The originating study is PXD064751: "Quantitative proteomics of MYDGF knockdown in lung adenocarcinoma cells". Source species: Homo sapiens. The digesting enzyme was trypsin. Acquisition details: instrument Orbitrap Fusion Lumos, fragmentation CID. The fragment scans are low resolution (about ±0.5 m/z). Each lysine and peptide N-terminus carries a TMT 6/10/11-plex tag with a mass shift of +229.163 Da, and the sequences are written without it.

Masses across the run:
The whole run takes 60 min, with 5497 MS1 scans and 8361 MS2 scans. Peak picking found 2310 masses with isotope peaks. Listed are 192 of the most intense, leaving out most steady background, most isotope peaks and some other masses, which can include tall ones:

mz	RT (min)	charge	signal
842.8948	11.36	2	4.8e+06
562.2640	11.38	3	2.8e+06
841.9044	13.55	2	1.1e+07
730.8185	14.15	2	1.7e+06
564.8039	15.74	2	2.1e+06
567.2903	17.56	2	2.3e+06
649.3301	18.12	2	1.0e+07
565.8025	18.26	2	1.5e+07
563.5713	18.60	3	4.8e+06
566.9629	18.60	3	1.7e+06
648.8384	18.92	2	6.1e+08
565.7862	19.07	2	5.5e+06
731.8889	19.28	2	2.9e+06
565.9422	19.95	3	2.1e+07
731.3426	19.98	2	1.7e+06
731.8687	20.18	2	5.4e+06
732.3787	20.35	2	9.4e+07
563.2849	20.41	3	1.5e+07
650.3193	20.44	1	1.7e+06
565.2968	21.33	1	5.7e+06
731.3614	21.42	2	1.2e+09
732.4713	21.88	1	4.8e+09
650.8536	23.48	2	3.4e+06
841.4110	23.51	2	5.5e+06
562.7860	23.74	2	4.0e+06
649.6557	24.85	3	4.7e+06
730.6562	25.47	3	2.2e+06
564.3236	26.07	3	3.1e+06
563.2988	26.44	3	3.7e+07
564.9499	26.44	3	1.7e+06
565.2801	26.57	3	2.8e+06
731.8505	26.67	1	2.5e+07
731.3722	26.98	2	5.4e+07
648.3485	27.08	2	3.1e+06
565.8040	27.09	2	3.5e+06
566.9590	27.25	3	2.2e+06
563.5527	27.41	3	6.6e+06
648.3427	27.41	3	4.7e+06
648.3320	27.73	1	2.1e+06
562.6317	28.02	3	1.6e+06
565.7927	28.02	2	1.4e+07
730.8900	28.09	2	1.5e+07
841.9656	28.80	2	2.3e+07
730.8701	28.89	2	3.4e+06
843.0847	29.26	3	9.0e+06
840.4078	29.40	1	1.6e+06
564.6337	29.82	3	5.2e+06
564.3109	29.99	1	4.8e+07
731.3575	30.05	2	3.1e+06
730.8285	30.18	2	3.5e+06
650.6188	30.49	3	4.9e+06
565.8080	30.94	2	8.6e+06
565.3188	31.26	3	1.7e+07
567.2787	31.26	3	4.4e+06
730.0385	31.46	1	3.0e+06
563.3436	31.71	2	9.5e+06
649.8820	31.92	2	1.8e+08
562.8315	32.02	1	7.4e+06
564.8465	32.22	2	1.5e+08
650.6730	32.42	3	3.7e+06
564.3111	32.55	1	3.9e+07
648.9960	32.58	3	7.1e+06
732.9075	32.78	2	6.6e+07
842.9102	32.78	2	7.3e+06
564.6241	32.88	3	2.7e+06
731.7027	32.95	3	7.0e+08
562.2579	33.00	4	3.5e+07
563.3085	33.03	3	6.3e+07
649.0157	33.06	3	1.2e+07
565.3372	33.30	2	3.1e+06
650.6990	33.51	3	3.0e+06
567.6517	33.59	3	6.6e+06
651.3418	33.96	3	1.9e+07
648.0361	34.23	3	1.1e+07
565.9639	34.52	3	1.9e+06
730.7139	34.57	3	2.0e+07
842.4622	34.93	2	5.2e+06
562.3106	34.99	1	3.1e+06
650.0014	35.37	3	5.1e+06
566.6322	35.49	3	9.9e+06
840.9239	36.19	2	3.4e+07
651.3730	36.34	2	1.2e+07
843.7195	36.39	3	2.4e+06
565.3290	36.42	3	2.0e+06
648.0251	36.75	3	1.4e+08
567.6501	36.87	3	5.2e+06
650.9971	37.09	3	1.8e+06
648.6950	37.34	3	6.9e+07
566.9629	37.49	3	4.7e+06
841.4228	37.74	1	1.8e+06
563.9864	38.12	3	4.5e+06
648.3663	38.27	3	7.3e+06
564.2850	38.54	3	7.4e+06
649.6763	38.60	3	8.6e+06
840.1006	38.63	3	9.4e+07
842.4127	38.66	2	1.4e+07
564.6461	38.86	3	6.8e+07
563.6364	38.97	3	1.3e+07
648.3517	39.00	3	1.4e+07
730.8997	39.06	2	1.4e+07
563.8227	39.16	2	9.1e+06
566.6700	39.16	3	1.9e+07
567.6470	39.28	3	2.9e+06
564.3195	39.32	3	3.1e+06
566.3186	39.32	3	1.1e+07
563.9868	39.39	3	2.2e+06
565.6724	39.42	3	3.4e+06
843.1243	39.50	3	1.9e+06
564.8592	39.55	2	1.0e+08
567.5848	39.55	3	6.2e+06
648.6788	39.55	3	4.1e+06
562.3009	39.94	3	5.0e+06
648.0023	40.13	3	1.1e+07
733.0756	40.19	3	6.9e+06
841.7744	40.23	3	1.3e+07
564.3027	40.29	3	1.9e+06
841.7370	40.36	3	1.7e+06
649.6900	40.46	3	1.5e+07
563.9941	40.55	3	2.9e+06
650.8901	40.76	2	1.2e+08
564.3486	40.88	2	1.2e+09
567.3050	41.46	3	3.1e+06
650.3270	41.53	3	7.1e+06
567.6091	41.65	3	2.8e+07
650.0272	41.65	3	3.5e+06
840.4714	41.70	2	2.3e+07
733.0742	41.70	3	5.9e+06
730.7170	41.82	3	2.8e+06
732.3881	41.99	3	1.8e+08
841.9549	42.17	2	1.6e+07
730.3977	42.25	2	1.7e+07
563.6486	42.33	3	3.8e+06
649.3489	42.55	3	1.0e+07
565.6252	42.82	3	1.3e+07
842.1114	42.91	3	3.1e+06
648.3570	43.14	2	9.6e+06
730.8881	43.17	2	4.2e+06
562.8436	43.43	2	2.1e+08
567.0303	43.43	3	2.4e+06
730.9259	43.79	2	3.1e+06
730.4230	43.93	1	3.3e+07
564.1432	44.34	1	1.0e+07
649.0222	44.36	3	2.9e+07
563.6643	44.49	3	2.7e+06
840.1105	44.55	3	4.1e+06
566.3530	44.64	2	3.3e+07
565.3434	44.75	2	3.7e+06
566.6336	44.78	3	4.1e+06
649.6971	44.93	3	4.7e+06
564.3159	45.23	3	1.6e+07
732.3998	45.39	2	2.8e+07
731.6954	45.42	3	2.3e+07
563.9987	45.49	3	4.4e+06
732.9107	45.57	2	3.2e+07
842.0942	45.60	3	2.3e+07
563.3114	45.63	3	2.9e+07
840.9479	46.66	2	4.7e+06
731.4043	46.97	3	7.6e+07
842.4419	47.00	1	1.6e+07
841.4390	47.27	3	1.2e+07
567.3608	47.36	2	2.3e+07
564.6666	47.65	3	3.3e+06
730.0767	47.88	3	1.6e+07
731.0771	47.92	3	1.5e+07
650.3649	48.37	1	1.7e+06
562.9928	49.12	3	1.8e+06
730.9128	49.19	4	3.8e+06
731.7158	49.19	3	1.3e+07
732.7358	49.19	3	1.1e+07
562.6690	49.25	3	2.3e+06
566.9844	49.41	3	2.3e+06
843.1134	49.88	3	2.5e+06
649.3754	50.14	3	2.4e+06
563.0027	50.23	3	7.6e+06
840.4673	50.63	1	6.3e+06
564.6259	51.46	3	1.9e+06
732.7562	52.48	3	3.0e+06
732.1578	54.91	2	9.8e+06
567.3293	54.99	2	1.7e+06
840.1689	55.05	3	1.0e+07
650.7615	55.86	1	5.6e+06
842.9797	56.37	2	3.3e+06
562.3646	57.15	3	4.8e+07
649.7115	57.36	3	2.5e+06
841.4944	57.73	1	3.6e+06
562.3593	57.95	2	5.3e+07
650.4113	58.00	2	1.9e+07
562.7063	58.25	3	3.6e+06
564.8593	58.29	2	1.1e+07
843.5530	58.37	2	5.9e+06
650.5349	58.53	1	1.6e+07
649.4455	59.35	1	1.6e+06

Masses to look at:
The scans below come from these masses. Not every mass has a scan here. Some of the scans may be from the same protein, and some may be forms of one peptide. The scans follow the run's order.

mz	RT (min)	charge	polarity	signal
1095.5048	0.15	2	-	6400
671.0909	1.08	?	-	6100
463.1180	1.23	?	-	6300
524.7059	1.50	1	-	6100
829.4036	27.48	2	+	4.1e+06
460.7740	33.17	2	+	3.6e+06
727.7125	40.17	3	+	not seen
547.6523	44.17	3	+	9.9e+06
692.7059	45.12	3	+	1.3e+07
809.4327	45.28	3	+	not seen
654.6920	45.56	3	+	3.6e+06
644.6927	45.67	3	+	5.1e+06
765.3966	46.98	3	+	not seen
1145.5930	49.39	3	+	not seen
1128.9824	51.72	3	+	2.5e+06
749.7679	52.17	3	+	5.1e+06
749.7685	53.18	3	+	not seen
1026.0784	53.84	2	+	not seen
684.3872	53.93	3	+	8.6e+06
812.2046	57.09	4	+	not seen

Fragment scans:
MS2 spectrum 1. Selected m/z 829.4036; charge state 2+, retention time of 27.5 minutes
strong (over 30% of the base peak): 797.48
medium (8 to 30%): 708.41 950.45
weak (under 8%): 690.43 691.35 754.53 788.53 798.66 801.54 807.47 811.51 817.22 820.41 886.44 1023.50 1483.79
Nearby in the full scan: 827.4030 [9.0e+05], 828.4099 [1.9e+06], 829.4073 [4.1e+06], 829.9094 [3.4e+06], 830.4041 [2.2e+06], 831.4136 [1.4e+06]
Assigned peaks: 708.41 y5, 950.45 b6, 1483.79 b10, 690.43 y5-H2O, 820.41 precursor-H2O++
First choice: EM(ox)ESIDQYIER, 0.90

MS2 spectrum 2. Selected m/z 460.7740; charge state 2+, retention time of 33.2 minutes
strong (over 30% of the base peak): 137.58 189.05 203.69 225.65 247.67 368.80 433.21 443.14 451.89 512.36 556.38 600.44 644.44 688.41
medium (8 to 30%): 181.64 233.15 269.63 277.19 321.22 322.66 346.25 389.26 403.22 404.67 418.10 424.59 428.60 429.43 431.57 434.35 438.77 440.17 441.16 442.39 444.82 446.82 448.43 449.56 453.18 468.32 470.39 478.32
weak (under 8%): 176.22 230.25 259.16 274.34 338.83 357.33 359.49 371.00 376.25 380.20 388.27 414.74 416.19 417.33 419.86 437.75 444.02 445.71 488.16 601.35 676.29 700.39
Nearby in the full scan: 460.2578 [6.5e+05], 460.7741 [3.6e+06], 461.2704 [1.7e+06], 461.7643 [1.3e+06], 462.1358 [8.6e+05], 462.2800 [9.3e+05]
Assigned peaks: none made
First choice: unknown

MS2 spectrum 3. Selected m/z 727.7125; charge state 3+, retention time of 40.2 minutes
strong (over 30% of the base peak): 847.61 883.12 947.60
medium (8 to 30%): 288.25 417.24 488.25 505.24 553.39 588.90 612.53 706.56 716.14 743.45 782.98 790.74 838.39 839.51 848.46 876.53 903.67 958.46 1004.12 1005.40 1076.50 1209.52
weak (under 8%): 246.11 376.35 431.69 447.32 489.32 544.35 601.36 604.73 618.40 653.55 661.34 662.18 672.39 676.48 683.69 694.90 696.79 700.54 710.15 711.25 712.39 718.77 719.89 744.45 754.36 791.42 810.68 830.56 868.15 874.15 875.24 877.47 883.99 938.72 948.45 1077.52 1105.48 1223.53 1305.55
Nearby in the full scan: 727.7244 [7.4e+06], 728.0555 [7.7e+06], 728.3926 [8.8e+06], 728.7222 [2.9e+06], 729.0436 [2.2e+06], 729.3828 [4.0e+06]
Assigned peaks: 288.25 y2 +LR, 417.24 y3 +E, 488.25 y4 +A, 601.36 y5 +L, 876.53 y7 +M(ox)Q, 1005.40 y8 +E, 1076.50 y9 +A, 1223.53 y10 +M(ox), 612.53 y10++, 676.48 y11++ +Q, 672.39 b4, 743.45 b5 +A, 830.56 b6 +S, 958.46 b7 +Q, 1105.48 b8 +M(ox), 553.39 b8++, 588.90 b9++ +A, 1305.55 b10 +E, 653.55 b10++, 790.74 b12++ +M(ox)Q, 847.61 b13++ +L, 883.12 b14++ +A, 947.60 b15++ +E, 1004.12 b16++ +L, 544.35 b8-H2O++, 838.39 b13-H2O++, 489.32 y4 isotope, 744.45 b5 isotope, 877.47 y7 isotope, 1077.52 y9 isotope
First choice: LTDLASQM(ox)AEM(ox)QLAELR, 0.99

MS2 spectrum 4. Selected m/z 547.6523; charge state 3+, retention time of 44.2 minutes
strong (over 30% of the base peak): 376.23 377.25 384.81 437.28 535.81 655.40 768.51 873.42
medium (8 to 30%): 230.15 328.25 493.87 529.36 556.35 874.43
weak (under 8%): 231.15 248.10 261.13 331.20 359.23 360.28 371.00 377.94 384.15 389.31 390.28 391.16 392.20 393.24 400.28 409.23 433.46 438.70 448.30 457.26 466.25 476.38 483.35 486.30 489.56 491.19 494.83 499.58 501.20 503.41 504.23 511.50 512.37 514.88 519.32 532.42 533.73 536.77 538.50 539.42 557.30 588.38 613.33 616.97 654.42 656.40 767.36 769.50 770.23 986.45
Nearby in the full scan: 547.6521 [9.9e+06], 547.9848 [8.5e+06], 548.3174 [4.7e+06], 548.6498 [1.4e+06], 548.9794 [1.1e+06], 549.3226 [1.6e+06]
Assigned peaks: 376.23 y1 +K, 377.25 b5++, 491.19 b7++ +LD, 486.30 y2-H2O
First choice: DPPDVLDRQK, 0.85

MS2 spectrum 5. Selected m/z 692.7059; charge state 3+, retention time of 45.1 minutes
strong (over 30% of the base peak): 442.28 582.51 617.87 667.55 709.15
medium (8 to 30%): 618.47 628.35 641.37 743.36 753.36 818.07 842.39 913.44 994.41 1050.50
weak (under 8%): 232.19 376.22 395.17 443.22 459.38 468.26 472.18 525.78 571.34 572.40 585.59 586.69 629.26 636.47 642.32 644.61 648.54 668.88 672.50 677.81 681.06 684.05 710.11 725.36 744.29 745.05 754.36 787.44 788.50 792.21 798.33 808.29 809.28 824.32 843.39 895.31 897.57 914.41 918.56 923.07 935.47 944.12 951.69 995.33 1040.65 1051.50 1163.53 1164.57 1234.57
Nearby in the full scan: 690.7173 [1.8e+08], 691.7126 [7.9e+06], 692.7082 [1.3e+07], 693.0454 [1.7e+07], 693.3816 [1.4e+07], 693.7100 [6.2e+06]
Assigned peaks: 232.19 y2 +GR, 442.28 y4 +PL, 628.35 y6 +GE, 743.36 y7 +D, 842.39 y8 +V, 913.44 y9 +A, 641.37 b4, 788.50 b5 +F, 935.47 b6 +F, 1050.50 b7 +D, 1163.53 b8 +I, 582.51 b8++, 1234.57 b9 +A, 617.87 b9++, 667.55 b10++ +V, 753.36 b12++ +DG, 818.07 b13++ +E, 923.07 b15++ +PL, 918.56 b6-NH3, 443.22 y4 isotope, 629.26 y6 isotope, 642.32 b4 isotope, 744.29 y7 isotope, 843.39 y8 isotope, 914.41 y9 isotope, 1051.50 b7 isotope, 1164.57 b8 isotope
First choice: NPTVFFDIAVDGEPLGR, 0.99

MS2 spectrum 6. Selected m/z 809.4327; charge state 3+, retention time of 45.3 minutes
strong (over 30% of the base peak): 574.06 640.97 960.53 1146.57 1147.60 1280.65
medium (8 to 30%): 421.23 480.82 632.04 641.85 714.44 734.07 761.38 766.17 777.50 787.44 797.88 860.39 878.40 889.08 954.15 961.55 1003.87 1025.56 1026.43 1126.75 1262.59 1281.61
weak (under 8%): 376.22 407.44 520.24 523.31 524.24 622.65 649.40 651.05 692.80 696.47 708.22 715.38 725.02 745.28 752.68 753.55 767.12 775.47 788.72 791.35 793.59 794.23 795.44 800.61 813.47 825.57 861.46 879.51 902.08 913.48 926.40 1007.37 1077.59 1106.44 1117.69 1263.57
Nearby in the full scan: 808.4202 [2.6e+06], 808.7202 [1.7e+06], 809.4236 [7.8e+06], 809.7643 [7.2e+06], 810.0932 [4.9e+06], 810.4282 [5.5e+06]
Assigned peaks: 421.23 y3 +M(ox)VR, 520.24 y4 +V, 649.40 y5 +E, 777.50 y6 +Q, 878.40 y7 +T, 1025.56 y8 +F, 1280.65 y11 +PGT, 640.97 y11++, 734.07 y12++ +W, 714.44 b5, 813.47 b6 +V, 960.53 b7 +F, 480.82 b7++, 1146.57 b8 +W, 574.06 b8++, 651.05 b10++ +PG, 825.57 b13++ +TFT, 954.15 b15++ +QE, 1003.87 b16++ +V, 1126.75 b18++ +M(ox)V, 860.39 y7-H2O, 1262.59 y11-H2O, 632.04 y11-H2O++, 696.47 b5-H2O, 766.17 b12-H2O++, 1117.69 b18-H2O++, 715.38 b5 isotope, 879.51 y7 isotope, 961.55 b7 isotope, 1026.43 y8 isotope, 1147.60 b8 isotope, 1281.61 y11 isotope
First choice: GLVSQVFWPGTFTQEVM(ox)VR, 0.99

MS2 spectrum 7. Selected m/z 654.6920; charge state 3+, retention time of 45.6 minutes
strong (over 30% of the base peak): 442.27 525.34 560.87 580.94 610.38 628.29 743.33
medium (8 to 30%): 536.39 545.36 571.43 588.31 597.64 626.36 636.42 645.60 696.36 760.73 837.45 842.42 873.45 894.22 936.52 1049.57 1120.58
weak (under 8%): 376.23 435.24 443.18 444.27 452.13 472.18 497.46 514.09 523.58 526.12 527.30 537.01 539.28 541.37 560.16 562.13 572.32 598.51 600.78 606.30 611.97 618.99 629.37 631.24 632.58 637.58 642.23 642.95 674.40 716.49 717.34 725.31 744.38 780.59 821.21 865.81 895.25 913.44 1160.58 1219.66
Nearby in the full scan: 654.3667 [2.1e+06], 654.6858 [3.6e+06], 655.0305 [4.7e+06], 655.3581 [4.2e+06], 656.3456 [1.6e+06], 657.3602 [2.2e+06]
Against scan 5, the neutral mass is about 114.04 Da lighter. The peaks in common include scan 5's y4, y6, y7, y8 and y9. Moved by the same mass, divided by the ion's charge: scan 5's b4 to 527.30 (b3 here), b5 to 674.40 (b4 here), b7 to 936.52 (b6 here), b8 to 1049.57 (b7 here), b8++ to 525.34 (b7++ here).
Assigned peaks: 442.27 y4, 628.29 y6 +GE, 743.33 y7 +D, 842.42 y8 +V, 913.44 y9 +A, 527.30 b3 +PTV, 674.40 b4 +F, 936.52 b6 +FD, 1049.57 b7 +I, 525.34 b7++, 1120.58 b8 +A, 560.87 b8++, 1219.66 b9 +V, 610.38 b9++, 696.36 b11++ +DG, 760.73 b12++ +E, 894.22 b15++ +PLG, 725.31 y7-H2O, 571.43 y11++ or y5, 443.18 y4 isotope, 629.37 y6 isotope, 744.38 y7 isotope
First choice: PTVFFDIAVDGEPLGR, 0.99

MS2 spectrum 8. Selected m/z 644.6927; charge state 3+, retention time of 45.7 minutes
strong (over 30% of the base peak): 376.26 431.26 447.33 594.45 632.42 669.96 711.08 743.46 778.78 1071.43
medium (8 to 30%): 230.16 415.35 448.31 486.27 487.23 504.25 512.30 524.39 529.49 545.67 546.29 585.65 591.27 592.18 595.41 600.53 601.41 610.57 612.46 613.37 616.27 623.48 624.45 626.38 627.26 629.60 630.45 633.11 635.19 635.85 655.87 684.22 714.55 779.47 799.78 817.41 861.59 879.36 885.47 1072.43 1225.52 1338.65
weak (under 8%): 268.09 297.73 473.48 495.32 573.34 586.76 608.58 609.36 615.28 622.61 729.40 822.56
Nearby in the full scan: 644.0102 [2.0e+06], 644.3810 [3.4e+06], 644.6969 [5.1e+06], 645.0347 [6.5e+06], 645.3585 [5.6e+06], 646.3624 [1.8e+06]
Assigned peaks: none made
First choice: no peptide assigned

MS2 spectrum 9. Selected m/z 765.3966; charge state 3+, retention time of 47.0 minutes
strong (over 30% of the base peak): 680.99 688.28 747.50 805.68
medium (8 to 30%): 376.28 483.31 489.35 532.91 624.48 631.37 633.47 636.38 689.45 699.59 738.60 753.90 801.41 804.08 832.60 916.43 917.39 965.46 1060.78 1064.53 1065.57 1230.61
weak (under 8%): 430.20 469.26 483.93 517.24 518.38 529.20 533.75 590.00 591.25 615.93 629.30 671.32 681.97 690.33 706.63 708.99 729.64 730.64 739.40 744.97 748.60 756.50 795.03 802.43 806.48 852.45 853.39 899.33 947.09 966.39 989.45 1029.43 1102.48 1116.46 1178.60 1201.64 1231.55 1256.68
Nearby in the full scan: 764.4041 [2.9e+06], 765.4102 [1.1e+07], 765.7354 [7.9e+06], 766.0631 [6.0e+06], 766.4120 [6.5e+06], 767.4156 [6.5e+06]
Assigned peaks: 517.24 y4, 631.37 y5 +N, 688.28 y6 +G, 801.41 y7 +I, 916.43 y8 +D, 1029.43 y9 +L, 1116.46 y10 +S, 1230.61 y11 +N, 615.93 y11++, 591.25 b3 +DFV, 965.46 b6 +M(ox)NL, 483.31 b6++, 1064.53 b7 +V, 532.91 b7++, 1178.60 b8 +N, 633.47 b9++ +S, 747.50 b11++ +LD, 804.08 b12++ +I, 832.60 b13++ +G, 947.09 b15++ +ND, 1060.78 b17++ +NI, 671.32 y6-NH3, 624.48 b9-H2O++, 680.99 b10-H2O++, 738.60 b11-H2O++, 689.45 y6 isotope, 802.43 y7 isotope, 917.39 y8 isotope, 966.39 b6 isotope, 1065.57 b7 isotope, 1231.55 y11 isotope
First choice: DFVM(ox)NLVNSLDIGNDNIR, 0.99

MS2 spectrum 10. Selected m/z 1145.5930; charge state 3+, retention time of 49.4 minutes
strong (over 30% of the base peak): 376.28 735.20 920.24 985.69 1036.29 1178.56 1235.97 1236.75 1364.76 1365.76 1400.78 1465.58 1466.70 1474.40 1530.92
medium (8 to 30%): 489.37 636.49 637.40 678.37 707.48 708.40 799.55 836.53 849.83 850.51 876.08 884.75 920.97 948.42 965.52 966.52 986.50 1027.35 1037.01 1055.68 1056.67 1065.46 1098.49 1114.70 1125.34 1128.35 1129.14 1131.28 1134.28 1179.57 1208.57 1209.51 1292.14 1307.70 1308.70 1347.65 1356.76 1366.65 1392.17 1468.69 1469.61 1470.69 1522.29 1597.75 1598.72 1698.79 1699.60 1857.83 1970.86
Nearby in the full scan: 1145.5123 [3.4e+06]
Assigned peaks: 376.28 y1 +K, 489.37 y2 +L, 636.49 y3 +F, 707.48 y4 +A, 836.53 y5 +E, 965.52 y6 +E, 1178.56 y8 +NV, 1307.70 y9 +E, 1364.76 y10 +G, 1465.58 y11 +T, 1308.70 y21++, 1365.76 y22++ +N, 948.42 b6, 1208.57 b8 +LM(ox), 678.37 b9++ +F, 1468.69 b10 +L, 1597.75 b11 +E, 799.55 b11++, 1698.79 b12 +T, 985.69 b15++ +SAL, 1036.29 b16++ +T, 1129.14 b18++ +GE, 1235.97 b20++ +NV, 1347.65 y10-NH3, 1356.76 y22-H2O++, 1055.68 b17-H2O++, 637.40 y3 isotope, 708.40 y4 isotope, 1179.57 y8 isotope, 1466.70 y11 isotope, 1469.61 b10 isotope, 1699.60 b12 isotope
First choice: FAQENELM(ox)FLETSALTGENVEEAFLK, 0.99

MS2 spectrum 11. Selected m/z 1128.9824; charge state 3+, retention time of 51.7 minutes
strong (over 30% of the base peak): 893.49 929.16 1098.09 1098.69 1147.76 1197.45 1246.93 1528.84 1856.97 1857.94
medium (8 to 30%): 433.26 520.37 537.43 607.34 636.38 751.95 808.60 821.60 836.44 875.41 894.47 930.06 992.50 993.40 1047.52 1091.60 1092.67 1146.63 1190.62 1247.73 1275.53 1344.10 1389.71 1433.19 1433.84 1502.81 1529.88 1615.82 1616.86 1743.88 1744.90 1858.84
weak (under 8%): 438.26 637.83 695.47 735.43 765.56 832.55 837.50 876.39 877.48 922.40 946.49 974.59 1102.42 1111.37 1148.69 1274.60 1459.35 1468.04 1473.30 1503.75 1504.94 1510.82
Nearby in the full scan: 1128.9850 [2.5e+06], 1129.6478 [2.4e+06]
Assigned peaks: 433.26 y2 +GK, 520.37 y3 +S, 607.34 y4 +S, 735.43 y5 +Q, 836.44 y6 +T, 893.49 y7 +G, 992.50 y8 +V, 1091.60 y9 +V, 1190.62 y10 +V, 1528.84 y13 +PQI, 821.60 y14++ +L, 832.55 b5, 946.49 b6 +N, 1047.52 b7 +T, 1146.63 b8 +V, 1274.60 b10 +GA, 637.83 b10++, 1389.71 b11 +D, 695.47 b11++, 1502.81 b12 +I, 751.95 b12++, 1615.82 b13 +I, 808.60 b13++, 1743.88 b14 +Q, 1856.97 b15 +L, 929.16 b15++, 1098.09 b18++ +PQI, 1147.76 b19++ +V, 1197.45 b20++ +V, 1246.93 b21++ +V, 1275.53 b22++ +G, 1433.19 b25++ +TQS, 875.41 y7-H2O, 974.59 y8-H2O, 1510.82 y13-H2O, 837.50 y6 isotope, 894.47 y7 isotope, 993.40 y8 isotope, 1092.67 y9 isotope, 1503.75 b12 isotope, 1529.88 y13 isotope, 1616.86 b13 isotope, 1744.90 b14 isotope, 1857.94 b15 isotope
First choice: LQDVFNTVGADIIQLPQIVVVGTQSSGK, 0.99

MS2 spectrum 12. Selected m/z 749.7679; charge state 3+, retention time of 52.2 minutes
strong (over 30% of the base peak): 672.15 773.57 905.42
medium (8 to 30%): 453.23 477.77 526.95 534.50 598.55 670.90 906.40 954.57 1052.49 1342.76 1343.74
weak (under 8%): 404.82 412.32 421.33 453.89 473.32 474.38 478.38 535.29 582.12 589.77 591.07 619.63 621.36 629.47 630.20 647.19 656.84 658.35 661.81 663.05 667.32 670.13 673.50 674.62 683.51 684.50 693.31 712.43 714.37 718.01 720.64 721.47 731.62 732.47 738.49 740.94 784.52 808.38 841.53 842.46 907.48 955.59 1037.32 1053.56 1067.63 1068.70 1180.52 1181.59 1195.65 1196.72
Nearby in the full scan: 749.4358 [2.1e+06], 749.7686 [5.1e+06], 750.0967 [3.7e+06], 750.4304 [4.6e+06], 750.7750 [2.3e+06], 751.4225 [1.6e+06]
Assigned peaks: 808.38 y6, 404.82 y6++, 905.42 y7 +P, 453.23 y7++, 1052.49 y8 +F, 526.95 y8++, 1180.52 y9 +Q, 683.51 b4, 784.52 b5 +T, 841.53 b6 +G, 954.57 b7 +L, 477.77 b7++, 1067.63 b8 +L, 534.50 b8++, 1195.65 b9 +Q, 598.55 b9++, 1342.76 b10 +F, 672.15 b10++, 693.31 y5-H2O, 684.50 b4 isotope, 842.46 b6 isotope, 906.40 y7 isotope, 955.59 b7 isotope, 1053.56 y8 isotope, 1068.70 b8 isotope, 1181.59 y9 isotope, 1196.72 b9 isotope, 1343.74 b10 isotope
First choice: LNLLTGLLQFPPELM(ox)FR, 0.99

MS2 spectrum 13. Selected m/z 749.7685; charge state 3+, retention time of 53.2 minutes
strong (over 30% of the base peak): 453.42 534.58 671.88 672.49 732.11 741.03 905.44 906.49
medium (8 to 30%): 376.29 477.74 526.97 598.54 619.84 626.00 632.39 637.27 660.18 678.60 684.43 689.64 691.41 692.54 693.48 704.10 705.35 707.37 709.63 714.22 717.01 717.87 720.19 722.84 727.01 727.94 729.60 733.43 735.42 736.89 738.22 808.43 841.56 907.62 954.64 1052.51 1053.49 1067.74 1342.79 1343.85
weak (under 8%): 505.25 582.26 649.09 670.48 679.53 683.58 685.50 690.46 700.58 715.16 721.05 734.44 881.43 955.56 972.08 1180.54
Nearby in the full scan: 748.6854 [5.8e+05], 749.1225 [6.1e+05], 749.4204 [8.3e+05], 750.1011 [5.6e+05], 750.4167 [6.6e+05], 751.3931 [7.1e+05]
Same precursor as scan 12. Shared peaks include that scan's b10, b10++, y6, y7, y7++, y8, y8++ and y9.
Assigned peaks: 582.26 y4, 808.43 y6 +PE, 905.44 y7 +P, 453.42 y7++, 1052.51 y8 +F, 526.97 y8++, 1180.54 y9 +Q, 704.10 y11++ +LL, 732.11 y12++ +G, 683.58 b4, 841.56 b6 +TG, 954.64 b7 +L, 1067.74 b8 +L, 534.58 b8++, 598.54 b9++ +Q, 1342.79 b10 +F, 671.88 b10++, 906.49 y7 isotope, 955.56 b7 isotope, 1053.49 y8 isotope, 1343.85 b10 isotope
First choice: LNLLTGLLQFPPELM(ox)FR, 0.99

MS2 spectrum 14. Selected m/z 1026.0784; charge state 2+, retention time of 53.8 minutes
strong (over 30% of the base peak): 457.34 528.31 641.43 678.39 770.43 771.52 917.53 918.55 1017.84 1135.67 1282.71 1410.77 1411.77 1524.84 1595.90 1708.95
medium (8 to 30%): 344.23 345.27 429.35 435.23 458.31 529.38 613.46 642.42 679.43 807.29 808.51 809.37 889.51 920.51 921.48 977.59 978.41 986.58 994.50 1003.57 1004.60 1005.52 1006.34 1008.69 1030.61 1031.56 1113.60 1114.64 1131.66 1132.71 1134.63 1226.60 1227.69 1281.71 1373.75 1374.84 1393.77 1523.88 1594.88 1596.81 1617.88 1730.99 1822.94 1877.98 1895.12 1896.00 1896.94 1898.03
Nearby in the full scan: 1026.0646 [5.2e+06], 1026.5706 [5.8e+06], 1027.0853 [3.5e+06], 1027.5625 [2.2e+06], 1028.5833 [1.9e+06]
Assigned peaks: 435.23 y3 +IFR, 678.39 y5 +NE, 807.29 y6 +E, 920.51 y7 +L, 1134.63 y9 +LT, 1281.71 y10 +F, 1410.77 y11 +E, 1523.88 y12 +I, 1594.88 y13 +A, 344.23 b1 +N, 457.34 b2 +I, 528.31 b3 +A, 641.43 b4 +I, 770.43 b5 +E, 917.53 b6 +F, 1030.61 b7 +L, 1131.66 b8 +T, 1373.75 b10 +LE, 1003.57 y8-H2O, 1004.60 y8-NH3, 1393.77 y11-NH3, 1113.60 b8-H2O, 1114.64 b8-NH3, 1227.69 b9-NH3, 429.35 a2, 613.46 a4, 889.51 a6, 458.31 b2 isotope, 529.38 b3 isotope, 642.42 b4 isotope, 679.43 y5 isotope, 1005.52 y8-NH3 isotope
First choice: NIAIEFLTLENEIFR, 0.99

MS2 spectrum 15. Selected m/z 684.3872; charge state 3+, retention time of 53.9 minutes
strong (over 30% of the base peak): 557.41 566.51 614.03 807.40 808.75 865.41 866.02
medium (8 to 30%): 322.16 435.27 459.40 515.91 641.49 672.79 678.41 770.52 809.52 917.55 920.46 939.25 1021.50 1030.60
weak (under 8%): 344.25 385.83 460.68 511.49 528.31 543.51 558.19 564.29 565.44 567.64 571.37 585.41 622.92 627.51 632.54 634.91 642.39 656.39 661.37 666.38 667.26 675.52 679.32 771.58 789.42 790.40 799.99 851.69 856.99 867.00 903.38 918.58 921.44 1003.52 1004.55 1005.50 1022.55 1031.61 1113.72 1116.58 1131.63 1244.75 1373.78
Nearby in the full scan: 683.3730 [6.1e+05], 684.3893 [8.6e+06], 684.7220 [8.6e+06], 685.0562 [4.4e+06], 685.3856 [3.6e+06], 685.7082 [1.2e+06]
Same neutral mass as scan 14, in a different charge state and at about the same time. The peaks in common include scan 14's b5, b6, b7, b8, b10, y3, y6 and y7.
Assigned peaks: 322.16 y2 +FR, 435.27 y3 +I, 564.29 y4 +E, 807.40 y6 +EN, 920.46 y7 +L, 460.68 y7++, 1021.50 y8 +T, 344.25 b1 +N, 528.31 b3 +IA, 770.52 b5 +IE, 917.55 b6 +F, 459.40 b6++, 1030.60 b7 +L, 515.91 b7++, 1131.63 b8 +T, 566.51 b8++, 1244.75 b9 +L, 622.92 b9++, 1373.78 b10 +E, 808.75 b12++ +NE, 865.41 b13++ +I, 939.25 b14++ +F, 661.37 y5-NH3, 790.40 y6-NH3, 1003.52 y8-H2O, 1004.55 y8-NH3, 1116.58 y9-H2O, 557.41 b8-H2O++, 614.03 b9-H2O++, 799.99 b12-H2O++, 641.49 y10++ or b4, 771.58 b5 isotope, 918.58 b6 isotope, 921.44 y7 isotope, 1005.50 y8-NH3 isotope, 1022.55 y8 isotope, 1031.61 b7 isotope
First choice: NIAIEFLTLENEIFR, 0.99

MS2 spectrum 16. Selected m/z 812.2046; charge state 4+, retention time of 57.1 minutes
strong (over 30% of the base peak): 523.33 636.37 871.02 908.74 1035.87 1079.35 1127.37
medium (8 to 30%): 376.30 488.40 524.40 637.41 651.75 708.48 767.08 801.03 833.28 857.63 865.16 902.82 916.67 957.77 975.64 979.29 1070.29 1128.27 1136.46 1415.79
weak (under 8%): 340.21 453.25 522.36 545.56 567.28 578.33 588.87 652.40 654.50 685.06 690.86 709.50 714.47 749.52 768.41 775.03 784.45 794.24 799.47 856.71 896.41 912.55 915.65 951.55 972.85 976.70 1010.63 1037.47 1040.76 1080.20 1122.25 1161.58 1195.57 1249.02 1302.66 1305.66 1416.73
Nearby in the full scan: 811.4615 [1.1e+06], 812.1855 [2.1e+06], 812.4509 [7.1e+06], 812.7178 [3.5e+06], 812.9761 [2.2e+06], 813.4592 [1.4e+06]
Assigned peaks: 376.30 y1 +K, 523.33 y2 +F, 636.37 y3 +L, 749.52 y4 +L, 975.64 y6 +PE, 488.40 y6++, 545.56 y7++ +N, 588.87 y8++ +S, 767.08 y11++ +DQL, 972.85 y15++, 799.47 b6, 912.55 b7 +I, 1040.76 b8 +Q, 1302.66 b10 +DF, 1415.79 b11 +I, 708.48 b11++, 801.03 b13++ +NA, 857.63 b14++ +L, 979.29 b16++ +DQ, 1035.87 b17++ +L, 1079.35 b18++ +S, 1136.46 b19++ +N, 1305.66 b22++ +PEL, 1070.29 b18-H2O++, 1127.37 b19-H2O++, 524.40 y2 isotope, 637.41 y3 isotope, 976.70 y6 isotope, 1416.73 b11 isotope
First choice: LDQGGVIQDFINALDQLSNPELLFK, 0.99

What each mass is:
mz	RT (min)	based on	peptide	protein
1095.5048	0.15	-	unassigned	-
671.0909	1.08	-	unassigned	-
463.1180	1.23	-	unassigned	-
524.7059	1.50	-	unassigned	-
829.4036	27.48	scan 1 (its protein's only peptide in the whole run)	EM(ox)ESIDQYIER	NUSAP1 (rests on one peptide)
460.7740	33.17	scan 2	unassigned	-
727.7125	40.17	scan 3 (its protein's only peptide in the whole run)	LTDLASQM(ox)AEM(ox)QLAELR	SPATS2L (or a close relative) (rests on one peptide)
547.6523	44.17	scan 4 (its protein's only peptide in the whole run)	DPPDVLDRQK	ILF3 (or a close relative) (rests on one peptide)
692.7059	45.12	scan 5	NPTVFFDIAVDGEPLGR	PPIA
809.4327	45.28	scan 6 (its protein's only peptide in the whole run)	GLVSQVFWPGTFTQEVM(ox)VR	CDYL (rests on one peptide)
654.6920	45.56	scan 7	PTVFFDIAVDGEPLGR	PPIA
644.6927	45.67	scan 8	unassigned	-
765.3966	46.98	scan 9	DFVM(ox)NLVNSLDIGNDNIR	COL6A3
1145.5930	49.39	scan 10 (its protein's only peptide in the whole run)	FAQENELM(ox)FLETSALTGENVEEAFLK	RAB4B (rests on one peptide)
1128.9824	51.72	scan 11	LQDVFNTVGADIIQLPQIVVVGTQSSGK	DNM1L
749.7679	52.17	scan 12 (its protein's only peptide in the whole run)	LNLLTGLLQFPPELM(ox)FR	DHTKD1 (rests on one peptide)
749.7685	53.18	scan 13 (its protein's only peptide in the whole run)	LNLLTGLLQFPPELM(ox)FR	DHTKD1 (rests on one peptide)
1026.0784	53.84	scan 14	NIAIEFLTLENEIFR	SMC4
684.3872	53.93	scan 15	NIAIEFLTLENEIFR	SMC4
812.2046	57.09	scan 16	LDQGGVIQDFINALDQLSNPELLFK	PRKDC

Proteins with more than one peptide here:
- Scans 5 and 7: 2 peptides of Peptidyl-prolyl cis-trans isomerase A (PPIA, P62937). These scans cover residues 3-19 of its 165 residues.